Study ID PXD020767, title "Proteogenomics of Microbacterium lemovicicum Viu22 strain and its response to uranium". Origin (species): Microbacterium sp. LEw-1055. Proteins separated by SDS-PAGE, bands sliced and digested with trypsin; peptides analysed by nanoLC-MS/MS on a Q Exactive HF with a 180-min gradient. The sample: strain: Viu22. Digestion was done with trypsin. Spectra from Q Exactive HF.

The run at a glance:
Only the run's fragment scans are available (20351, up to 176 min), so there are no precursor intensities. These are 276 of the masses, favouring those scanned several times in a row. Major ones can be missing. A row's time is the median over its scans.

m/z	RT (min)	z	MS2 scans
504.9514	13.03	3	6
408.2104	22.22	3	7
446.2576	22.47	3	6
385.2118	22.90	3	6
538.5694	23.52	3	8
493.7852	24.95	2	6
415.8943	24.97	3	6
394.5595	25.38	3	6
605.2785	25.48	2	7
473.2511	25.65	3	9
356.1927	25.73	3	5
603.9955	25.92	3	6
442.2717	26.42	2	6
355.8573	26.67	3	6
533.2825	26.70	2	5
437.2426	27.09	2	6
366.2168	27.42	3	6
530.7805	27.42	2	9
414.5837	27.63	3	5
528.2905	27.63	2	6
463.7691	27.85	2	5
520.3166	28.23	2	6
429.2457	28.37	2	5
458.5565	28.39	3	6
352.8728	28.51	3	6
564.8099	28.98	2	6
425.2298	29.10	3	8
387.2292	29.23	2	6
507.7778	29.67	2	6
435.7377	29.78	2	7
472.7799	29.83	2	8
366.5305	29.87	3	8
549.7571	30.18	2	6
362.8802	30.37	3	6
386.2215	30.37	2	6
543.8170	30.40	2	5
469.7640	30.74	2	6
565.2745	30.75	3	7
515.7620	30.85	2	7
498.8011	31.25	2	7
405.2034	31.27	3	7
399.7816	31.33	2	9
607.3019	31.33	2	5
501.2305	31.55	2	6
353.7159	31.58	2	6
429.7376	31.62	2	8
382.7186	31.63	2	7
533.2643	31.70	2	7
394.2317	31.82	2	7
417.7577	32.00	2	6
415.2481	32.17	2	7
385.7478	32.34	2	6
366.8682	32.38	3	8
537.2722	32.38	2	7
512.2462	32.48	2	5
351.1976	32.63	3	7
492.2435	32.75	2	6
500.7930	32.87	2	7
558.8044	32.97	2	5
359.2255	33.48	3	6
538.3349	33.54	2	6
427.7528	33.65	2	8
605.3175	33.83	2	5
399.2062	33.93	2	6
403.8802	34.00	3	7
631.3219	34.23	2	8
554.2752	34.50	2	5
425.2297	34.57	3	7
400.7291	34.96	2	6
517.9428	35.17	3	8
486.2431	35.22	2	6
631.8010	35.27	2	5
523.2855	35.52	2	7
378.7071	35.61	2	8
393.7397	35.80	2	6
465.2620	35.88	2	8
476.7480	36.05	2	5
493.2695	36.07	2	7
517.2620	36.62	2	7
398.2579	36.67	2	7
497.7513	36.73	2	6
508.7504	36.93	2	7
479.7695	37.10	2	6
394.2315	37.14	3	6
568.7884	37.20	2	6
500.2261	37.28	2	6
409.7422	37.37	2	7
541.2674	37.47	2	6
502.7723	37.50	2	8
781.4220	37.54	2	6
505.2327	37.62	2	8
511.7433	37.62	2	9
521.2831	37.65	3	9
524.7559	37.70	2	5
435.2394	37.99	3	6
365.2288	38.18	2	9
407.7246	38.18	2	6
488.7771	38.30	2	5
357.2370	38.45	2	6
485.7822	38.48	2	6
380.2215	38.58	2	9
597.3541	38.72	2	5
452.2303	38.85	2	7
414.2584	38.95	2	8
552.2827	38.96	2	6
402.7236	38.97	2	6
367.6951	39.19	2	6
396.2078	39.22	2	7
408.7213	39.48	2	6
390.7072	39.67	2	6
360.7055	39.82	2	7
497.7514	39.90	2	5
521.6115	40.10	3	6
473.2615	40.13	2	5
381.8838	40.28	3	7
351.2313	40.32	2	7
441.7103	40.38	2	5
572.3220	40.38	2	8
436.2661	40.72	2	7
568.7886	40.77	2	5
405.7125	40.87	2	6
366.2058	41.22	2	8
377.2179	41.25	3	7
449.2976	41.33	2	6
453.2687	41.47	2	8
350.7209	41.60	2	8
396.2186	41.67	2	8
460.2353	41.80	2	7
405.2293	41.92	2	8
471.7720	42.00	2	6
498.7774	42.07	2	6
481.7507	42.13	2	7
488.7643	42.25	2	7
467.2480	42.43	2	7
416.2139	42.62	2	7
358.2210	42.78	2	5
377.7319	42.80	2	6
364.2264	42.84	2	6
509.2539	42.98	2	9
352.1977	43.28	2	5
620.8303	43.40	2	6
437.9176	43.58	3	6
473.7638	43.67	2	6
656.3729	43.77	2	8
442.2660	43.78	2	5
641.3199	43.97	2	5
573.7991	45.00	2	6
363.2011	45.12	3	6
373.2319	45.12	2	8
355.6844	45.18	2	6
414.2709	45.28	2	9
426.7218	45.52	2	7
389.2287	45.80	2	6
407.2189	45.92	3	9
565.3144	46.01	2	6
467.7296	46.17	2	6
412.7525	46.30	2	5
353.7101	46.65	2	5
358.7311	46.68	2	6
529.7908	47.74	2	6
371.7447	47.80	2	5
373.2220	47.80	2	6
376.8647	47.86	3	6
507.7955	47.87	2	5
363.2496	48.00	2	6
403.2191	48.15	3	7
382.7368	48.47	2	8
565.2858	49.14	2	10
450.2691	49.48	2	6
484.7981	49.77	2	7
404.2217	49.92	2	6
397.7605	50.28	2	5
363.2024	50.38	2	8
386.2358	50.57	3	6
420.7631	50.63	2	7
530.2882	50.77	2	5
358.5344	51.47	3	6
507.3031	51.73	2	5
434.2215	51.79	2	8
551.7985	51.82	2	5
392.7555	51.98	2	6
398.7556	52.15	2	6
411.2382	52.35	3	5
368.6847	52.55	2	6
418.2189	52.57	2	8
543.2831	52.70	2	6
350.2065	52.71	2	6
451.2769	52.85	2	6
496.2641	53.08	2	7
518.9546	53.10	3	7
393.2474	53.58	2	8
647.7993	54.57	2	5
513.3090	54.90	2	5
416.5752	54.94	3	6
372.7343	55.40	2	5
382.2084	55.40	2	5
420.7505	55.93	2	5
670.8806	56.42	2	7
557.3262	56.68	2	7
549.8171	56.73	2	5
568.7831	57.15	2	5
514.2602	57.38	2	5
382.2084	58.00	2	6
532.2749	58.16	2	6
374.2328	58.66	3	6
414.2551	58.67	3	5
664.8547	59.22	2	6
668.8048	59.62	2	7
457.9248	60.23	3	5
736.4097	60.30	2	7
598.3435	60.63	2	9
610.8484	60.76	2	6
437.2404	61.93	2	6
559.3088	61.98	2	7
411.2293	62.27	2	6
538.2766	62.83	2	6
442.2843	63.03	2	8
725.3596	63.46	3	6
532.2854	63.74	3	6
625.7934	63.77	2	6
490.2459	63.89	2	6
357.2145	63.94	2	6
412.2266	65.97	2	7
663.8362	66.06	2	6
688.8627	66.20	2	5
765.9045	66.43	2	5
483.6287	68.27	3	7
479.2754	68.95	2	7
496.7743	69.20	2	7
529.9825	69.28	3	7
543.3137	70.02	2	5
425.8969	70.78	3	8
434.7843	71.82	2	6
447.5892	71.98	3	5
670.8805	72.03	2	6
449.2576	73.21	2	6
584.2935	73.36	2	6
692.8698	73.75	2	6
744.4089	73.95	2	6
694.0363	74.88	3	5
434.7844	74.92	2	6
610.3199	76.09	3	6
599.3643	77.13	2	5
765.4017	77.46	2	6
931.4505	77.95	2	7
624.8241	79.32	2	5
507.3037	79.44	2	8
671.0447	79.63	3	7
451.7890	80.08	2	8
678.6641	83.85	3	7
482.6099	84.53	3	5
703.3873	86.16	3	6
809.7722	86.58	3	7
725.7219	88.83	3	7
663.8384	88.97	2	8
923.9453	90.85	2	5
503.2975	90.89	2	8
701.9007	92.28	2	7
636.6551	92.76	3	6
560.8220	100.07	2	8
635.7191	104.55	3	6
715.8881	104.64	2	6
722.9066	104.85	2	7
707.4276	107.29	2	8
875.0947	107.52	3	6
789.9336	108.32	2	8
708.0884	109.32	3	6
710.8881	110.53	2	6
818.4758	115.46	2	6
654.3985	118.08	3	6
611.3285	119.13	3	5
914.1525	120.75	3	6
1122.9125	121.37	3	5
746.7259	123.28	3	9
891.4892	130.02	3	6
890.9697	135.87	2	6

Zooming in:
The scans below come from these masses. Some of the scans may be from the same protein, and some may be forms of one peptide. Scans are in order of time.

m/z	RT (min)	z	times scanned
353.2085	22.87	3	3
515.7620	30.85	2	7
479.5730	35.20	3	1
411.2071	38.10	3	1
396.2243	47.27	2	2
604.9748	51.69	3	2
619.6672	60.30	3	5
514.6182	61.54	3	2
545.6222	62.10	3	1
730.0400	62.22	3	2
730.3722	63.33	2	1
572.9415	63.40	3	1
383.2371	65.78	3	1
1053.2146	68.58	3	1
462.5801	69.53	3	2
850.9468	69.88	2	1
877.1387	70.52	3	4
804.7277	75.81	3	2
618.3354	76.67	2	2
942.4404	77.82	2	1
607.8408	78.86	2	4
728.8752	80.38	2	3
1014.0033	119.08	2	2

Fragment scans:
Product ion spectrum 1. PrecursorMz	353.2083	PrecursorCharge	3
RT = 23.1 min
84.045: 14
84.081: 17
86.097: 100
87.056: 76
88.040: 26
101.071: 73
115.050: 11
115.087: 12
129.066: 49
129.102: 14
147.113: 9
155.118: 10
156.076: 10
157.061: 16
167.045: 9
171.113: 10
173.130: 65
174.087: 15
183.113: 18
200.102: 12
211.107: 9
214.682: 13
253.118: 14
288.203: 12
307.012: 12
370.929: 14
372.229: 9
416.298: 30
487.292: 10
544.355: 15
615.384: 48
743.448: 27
Annotated peaks: immonium Q-NH3 = 84.045, immonium K-NH3 = 84.081, immonium L/I = 86.097, a1 = 87.056, immonium Q = 101.071, internal GA = 129.066, y1-H2O = 129.102, y1 = 147.113, internal LG = 171.113, a2 = 174.087, internal AQ = 200.102, y7^2+ = 372.229, y3 = 416.298, y4 = 544.355, y5 = 615.384, y7 = 743.448
Best candidate: NSLGAAQLRK
Probability: 99%

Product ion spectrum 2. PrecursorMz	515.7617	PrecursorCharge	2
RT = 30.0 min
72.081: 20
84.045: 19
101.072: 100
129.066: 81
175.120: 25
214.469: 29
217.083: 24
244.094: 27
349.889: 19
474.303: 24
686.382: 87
Annotated peaks: immonium V = 72.081, a2 = 101.072, b2 = 129.066, y1 = 175.120, internal DT = 217.083, b3 = 244.094, y4 = 474.303, y6 = 686.382
Best candidate: GADTPDTVVR
Probability: 99%

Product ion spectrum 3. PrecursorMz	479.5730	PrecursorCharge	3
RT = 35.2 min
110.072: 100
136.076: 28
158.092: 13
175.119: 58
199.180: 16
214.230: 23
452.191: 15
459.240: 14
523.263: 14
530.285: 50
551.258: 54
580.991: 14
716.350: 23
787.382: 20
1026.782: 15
Annotated peaks: immonium H = 110.072, y1-NH3 = 158.092, y1 = 175.119, b5 = 452.191, y3 = 459.240, a6 = 523.263, y4 = 530.285, b6 = 551.258, y6 = 716.350, y7 = 787.382
Best candidate: HEAGGVVAADAFHR
Probability: 99%

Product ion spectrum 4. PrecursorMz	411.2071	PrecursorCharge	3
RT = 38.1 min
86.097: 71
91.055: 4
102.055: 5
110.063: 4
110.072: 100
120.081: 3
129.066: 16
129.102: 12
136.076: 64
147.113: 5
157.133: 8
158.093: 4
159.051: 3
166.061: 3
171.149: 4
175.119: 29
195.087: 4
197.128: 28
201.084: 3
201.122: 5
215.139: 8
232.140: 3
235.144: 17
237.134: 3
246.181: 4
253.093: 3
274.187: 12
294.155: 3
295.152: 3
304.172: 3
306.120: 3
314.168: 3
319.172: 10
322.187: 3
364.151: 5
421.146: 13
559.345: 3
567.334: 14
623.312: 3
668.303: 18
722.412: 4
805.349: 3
Annotated peaks: immonium L/I = 86.097, a1 = 102.055, immonium H = 110.072, immonium Y = 136.076, y1-NH3 = 158.093, y1 = 175.119, internal HG = 195.087, a2 = 215.139, y2 = 232.140, b3 = 314.168, y3 = 319.172, internal ALH = 322.187, y6 = 668.303, y7 = 805.349
Best candidate: EIALHGYESGR
Probability: 99%

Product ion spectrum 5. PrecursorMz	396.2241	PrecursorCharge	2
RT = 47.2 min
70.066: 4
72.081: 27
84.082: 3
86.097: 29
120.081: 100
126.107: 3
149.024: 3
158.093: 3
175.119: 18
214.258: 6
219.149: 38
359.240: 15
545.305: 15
Annotated peaks: immonium V = 72.081, immonium L/I = 86.097, immonium F = 120.081, y1-NH3 = 158.093, y1 = 175.119, a2 = 219.149, y3 = 359.240, y5 = 545.305
Best candidate: FVADLAR
Probability: 90%

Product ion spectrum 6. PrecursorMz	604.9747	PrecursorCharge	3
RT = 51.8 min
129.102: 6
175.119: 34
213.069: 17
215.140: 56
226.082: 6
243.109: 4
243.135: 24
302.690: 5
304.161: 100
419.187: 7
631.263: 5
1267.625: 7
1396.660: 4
Annotated peaks: y1 = 175.119, a2 = 215.140, internal NQ = 243.109, b2 = 243.135, y2 = 304.161, y3 = 419.187, y5 = 631.263
Best candidate: LEENQILVSRPDDER
Probability: 90%

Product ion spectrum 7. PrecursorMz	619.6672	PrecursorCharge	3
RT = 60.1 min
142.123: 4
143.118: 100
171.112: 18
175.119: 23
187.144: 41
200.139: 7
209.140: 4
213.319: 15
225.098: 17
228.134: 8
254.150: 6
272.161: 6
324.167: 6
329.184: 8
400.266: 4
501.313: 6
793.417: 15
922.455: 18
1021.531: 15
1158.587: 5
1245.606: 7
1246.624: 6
Annotated peaks: a2 = 143.118, b2 = 171.112, y1 = 175.119, internal IN-CO = 200.139, internal SH = 225.098, internal IN = 228.134, b3-H2O = 254.150, b3 = 272.161, internal SHV = 324.167, internal TIN = 329.184, y3 = 400.266, y4 = 501.313, y6 = 793.417, y7 = 922.455, y8 = 1021.531, y9 = 1158.587, y10 = 1245.606
Best candidate: GITINISHVEYETPKR
Probability: 99%

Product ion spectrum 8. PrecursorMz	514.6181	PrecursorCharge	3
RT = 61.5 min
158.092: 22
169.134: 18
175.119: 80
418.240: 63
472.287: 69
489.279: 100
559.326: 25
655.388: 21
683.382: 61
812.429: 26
Annotated peaks: y1-NH3 = 158.092, y1 = 175.119, y4 = 418.240, y5 = 489.279, a7 = 655.388, b7 = 683.382, b8 = 812.429
Best candidate: ALRDGGLEQLAATAR
Probability: 90%

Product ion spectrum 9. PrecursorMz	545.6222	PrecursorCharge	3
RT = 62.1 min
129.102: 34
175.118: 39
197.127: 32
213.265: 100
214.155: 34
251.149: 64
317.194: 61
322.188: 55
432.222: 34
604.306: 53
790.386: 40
Annotated peaks: y1 = 175.118, b2 = 251.149, y3 = 317.194, b3 = 322.188, y4 = 432.222, y6 = 604.306
Best candidate: LHAPLEELQATDAAR
Probability: 90%

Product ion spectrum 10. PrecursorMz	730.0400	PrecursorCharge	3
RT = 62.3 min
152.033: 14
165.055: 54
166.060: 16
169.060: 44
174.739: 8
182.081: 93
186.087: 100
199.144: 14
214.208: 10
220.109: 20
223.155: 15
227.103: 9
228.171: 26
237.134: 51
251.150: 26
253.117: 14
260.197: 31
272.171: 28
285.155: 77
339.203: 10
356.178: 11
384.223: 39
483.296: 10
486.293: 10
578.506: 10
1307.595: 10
Annotated peaks: b2-NH3 = 169.060, y1 = 182.081, b2 = 186.087, internal VV = 199.144, internal VK = 228.171, y2 = 253.117, b3 = 285.155, b4 = 384.223, b5 = 483.296
Best candidate: GQVVVKPGSVTPHTNFEGTAY
Probability: 90%

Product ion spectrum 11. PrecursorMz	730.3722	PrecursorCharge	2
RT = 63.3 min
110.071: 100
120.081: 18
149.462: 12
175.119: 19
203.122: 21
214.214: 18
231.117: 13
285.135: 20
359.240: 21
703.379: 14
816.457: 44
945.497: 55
Annotated peaks: immonium H = 110.071, immonium F = 120.081, y1 = 175.119, a2 = 203.122, b2 = 231.117, internal FH = 285.135, y3 = 359.240, y6 = 703.379, y7 = 816.457, y8 = 945.497
Best candidate: MVFHEITQDAIR
Probability: 99%

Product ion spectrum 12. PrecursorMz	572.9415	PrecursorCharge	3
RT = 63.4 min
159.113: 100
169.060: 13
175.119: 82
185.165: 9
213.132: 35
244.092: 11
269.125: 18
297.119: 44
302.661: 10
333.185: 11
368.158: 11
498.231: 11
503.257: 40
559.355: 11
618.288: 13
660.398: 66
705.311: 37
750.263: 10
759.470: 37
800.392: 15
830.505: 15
Annotated peaks: none
Best candidate: none found

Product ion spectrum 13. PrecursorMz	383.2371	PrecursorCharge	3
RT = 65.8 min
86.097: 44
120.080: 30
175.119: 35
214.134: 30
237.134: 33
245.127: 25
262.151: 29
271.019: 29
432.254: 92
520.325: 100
Annotated peaks: immonium L/I = 86.097, y1 = 175.119, b2 = 237.134, y2-NH3 = 245.127, y2 = 262.151, y4 = 432.254, b5 = 520.325
Best candidate: VHLGIPVGISR
Probability: 99%

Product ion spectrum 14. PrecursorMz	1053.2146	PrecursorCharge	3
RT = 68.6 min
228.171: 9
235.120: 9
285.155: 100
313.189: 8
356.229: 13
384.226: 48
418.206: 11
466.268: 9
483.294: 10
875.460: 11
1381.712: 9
Relative to scan 10, the neutral mass is about 969.52 Da heavier. The peaks in common include that scan's b3, b4 and b5.
Annotated peaks: internal VK = 228.171, internal PH = 235.120, b3 = 285.155, a4 = 356.229, b4 = 384.226, y4 = 418.206, b5-NH3 = 466.268, b5 = 483.294, y8 = 875.460
Best candidate: GQVVVKPGSVTPHTNFEGTAYILSKEEGGR
Probability: 60%

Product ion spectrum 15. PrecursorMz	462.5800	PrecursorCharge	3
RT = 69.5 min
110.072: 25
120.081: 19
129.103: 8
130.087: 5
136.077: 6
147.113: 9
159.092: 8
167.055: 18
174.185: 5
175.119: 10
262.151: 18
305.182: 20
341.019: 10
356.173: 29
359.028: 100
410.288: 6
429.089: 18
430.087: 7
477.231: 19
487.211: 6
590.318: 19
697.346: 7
Annotated peaks: immonium H = 110.072, immonium F = 120.081, y1-H2O = 129.103, y1-NH3 = 130.087, y1 = 147.113, y3 = 305.182, b3 = 356.173, y5 = 477.231, b4 = 487.211, y6 = 590.318, b6 = 697.346
Best candidate: FAHMPLVLGDGTK
Probability: 99%

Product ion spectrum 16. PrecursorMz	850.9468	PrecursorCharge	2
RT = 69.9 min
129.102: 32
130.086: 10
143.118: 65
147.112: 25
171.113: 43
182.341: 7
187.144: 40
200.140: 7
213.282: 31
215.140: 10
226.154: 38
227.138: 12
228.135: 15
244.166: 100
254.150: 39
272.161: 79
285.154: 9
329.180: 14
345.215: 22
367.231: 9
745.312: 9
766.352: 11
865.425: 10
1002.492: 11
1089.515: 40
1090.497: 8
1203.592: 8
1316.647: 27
Compared with scan 7, this peptide measures about 156.10 Da lighter. Recurring here: that scan's b2 and b3. Moved by the same mass: that scan's y3 to 244.166 (y2 here), y4 to 345.215 (y3 here), y7 to 766.352 (y6 here), y8 to 865.425 (y7 here), y9 to 1002.492 (y8 here).
Annotated peaks: y1-H2O = 129.102, y1-NH3 = 130.086, a2 = 143.118, y1 = 147.112, b2 = 171.113, internal IT-CO = 187.144, internal IN-CO = 200.140, internal IT = 215.140, y2-H2O = 226.154, y2-NH3 = 227.138, internal IN = 228.135, y2 = 244.166, b3-H2O = 254.150, b3 = 272.161, internal TIN = 329.180, y3 = 345.215, b4-H2O = 367.231, y6 = 766.352, y7 = 865.425, y8 = 1002.492, y9 = 1089.515, y11 = 1316.647
Best candidate: GITINISHVEYETPK
Probability: 99%

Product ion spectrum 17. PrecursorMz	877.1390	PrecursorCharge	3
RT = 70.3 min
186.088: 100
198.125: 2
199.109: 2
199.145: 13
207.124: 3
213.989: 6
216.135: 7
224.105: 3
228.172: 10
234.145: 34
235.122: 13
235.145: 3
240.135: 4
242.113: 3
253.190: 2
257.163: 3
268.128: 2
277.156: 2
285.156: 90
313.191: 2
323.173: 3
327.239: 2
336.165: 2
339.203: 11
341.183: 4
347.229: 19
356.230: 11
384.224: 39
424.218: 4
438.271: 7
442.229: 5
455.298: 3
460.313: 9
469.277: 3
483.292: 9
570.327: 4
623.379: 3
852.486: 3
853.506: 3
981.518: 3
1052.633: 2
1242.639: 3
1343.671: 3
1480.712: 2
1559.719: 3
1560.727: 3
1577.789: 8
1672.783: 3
Relative to scan 10, the neutral mass is about 441.30 Da heavier. The peaks in common include scan 10's b2, b3, b4 and b5. Moved by the same mass: scan 10's y1 to 623.379 (y5 here).
Annotated peaks: b2 = 186.088, internal TP = 199.109, internal VV = 199.145, y2-H2O = 216.135, internal PGS-H2O = 224.105, internal VK = 228.172, y2 = 234.145, internal PGS = 242.113, a3 = 257.163, b3-NH3 = 268.128, internal YI = 277.156, b3 = 285.156, internal VVK = 327.239, internal TPH = 336.165, internal PGSV = 341.183, y3 = 347.229, a4 = 356.230, b4 = 384.224, internal PGSVT = 442.229, a5 = 455.298, y4 = 460.313, b5 = 483.292, y5 = 623.379, b9 = 852.486, y9 = 981.518, y11 = 1242.639, y12 = 1343.671, y14 = 1577.789
Best candidate: GQVVVKPGSVTPHTNFEGTAYILSK
Probability: 99%

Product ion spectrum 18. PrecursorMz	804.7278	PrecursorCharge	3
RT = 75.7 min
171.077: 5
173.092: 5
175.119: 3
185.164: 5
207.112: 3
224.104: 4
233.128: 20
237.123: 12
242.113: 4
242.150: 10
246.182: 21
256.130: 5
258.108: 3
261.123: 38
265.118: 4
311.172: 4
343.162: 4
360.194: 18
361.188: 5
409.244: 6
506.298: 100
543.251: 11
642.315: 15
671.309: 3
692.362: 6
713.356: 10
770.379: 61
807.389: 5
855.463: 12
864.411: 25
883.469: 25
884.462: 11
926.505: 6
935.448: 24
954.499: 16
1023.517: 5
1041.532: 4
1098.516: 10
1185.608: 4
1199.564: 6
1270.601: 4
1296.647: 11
Annotated peaks: internal TA = 173.092, internal PY-CO = 233.128, internal TY-CO = 237.123, internal AAV = 242.150, y2 = 246.182, internal DAA = 258.108, internal PY = 261.123, internal TY = 265.118, internal PYV = 360.194, y3 = 409.244, y4 = 506.298, b5 = 543.251, b6 = 642.315, y6 = 692.362, b7 = 713.356, b8 = 770.379, y7 = 807.389, y8 = 864.411, b9 = 883.469, a10 = 926.505, y9 = 935.448, b10 = 954.499, b11-H2O = 1023.517, b11 = 1041.532, y10 = 1098.516, y11 = 1199.564, y12 = 1270.601, b14-H2O = 1296.647
Best candidate: ERDAAVAGLASTATYAGDADPYVK
Probability: 99%

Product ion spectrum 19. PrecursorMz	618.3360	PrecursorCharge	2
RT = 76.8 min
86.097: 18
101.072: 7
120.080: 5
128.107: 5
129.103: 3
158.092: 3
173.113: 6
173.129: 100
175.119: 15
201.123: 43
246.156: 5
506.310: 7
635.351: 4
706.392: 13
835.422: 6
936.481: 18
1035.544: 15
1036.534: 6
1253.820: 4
Annotated peaks: immonium L/I = 86.097, immonium F = 120.080, y1-NH3 = 158.092, a2 = 173.129, y1 = 175.119, b2 = 201.123, y2 = 246.156, y4 = 506.310, y5 = 635.351, y6 = 706.392, y7 = 835.422, y8 = 936.481, y9 = 1035.544
Best candidate: TVVTEAEFLAR
Probability: 99%

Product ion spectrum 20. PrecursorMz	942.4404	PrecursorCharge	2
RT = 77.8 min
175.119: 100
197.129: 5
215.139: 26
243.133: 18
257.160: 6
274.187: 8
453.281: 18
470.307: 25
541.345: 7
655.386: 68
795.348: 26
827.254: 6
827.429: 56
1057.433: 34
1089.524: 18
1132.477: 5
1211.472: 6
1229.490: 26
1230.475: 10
Annotated peaks: y1 = 175.119, internal PV = 197.129, a2 = 215.139, b2 = 243.133, y2-NH3 = 257.160, y2 = 274.187, y4-NH3 = 453.281, y4 = 470.307, y5 = 541.345, y6 = 655.386, b7 = 795.348, y8 = 827.429, b9 = 1057.433, y10 = 1089.524, b11-H2O = 1211.472, b11 = 1229.490
Best candidate: ELLSSQDFDGDNAPVVR with a sodium ion in place of a proton (+21.982 Da) (unlocalised)
Probability: 90%

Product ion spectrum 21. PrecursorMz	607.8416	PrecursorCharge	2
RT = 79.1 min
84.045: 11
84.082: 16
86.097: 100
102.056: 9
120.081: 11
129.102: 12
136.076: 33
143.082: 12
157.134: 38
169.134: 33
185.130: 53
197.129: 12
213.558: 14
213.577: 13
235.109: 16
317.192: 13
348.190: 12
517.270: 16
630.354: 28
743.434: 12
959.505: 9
Annotated peaks: immonium E-H2O = 84.045, immonium L/I = 86.097, immonium E = 102.056, internal AA = 143.082, a2 = 157.134, b2 = 185.130, y3 = 317.192, y5 = 517.270, y6 = 630.354, y7 = 743.434, y9 = 959.505
Best candidate: LAASEILAEARA
Probability: 99%

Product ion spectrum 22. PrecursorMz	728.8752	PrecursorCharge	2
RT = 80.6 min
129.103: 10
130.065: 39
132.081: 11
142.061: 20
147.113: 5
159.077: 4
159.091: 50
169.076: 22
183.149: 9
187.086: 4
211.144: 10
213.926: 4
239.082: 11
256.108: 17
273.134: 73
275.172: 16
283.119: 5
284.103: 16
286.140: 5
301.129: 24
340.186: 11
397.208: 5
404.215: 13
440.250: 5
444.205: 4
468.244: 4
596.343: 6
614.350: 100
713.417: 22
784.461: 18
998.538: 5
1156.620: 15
Annotated peaks: y1-H2O = 129.103, y1 = 147.113, internal GT = 159.077, immonium W = 159.091, internal PL-CO = 183.149, internal PL = 211.144, a2 = 273.134, y3 = 275.172, b2-H2O = 283.119, b2-NH3 = 284.103, internal DVA = 286.140, b2 = 301.129, internal PLE = 340.186, internal PLEG = 397.208, y4 = 404.215, internal PLEGA = 468.244, y6-H2O = 596.343, y6 = 614.350, y7 = 713.417, y8 = 784.461, y10 = 998.538, y12 = 1156.620
Best candidate: NWGTDVAVPLEGAK
Probability: 99%

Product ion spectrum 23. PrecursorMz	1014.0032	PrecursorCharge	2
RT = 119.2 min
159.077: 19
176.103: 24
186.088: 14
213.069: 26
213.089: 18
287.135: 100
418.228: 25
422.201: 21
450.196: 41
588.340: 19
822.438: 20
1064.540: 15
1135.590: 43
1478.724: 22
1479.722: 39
Annotated peaks: b2 = 159.077, internal GQ = 186.088, b3 = 287.135, y4 = 418.228, a4 = 422.201, b4 = 450.196, y6 = 588.340, y8 = 822.438, y11 = 1135.590, y14 = 1478.724, y14 iso1 = 1479.722
Best candidate: TGQYVEDVAELYAAVEAAK
Probability: 90%

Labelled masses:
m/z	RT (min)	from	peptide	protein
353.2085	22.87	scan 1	NSLGAAQLRK	-
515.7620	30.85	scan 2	GADTPDTVVR	-
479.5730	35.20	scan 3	HEAGGVVAADAFHR	-
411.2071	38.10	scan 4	EIALHGYESGR	Cytochrome bc1 complex cytochrome b subunit (A0A2T7WW73)
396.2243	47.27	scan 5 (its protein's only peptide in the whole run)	FVADLAR	D-inositol 3-phosphate glycosyltransferase (A0A147F5Q0) (rests on one peptide)
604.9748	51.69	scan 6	LEENQILVSRPDDER	-
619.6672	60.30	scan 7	GITINISHVEYETPKR	tuf
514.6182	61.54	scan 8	ALRDGGLEQLAATAR	-
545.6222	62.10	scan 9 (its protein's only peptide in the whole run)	LHAPLEELQATDAAR	Glutamyl-tRNA reductase (A0ACD4B503) (rests on one peptide)
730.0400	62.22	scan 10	GQVVVKPGSVTPHTNFEGTAY	tuf
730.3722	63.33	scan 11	MVFHEITQDAIR	-
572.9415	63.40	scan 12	unassigned	-
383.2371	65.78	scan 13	VHLGIPVGISR	-
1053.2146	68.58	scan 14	GQVVVKPGSVTPHTNFEGTAYILSKEEGGR (uncertain)	tuf, if the peptide is right
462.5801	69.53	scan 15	FAHMPLVLGDGTK	-
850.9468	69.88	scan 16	GITINISHVEYETPK	tuf
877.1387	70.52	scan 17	GQVVVKPGSVTPHTNFEGTAYILSK	tuf
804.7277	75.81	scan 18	ERDAAVAGLASTATYAGDADPYVK	-
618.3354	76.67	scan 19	TVVTEAEFLAR	-
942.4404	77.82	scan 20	ELLSSQDFDGDNAPVVR plus a sodium ion in place of a proton (+21.982 Da), site not determined	tuf
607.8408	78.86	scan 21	LAASEILAEARA	-
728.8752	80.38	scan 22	NWGTDVAVPLEGAK	-
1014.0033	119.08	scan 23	TGQYVEDVAELYAAVEAAK	-

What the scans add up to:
- Scans 7, 10, 16, 17 and 20: 5 peptides of Elongation factor Tu (tuf, A0A147F023, Microbacterium testaceum). These scans cover residues 63-78, 159-175 and 293-317 of its 397 residues. Scan 14 may belong here too.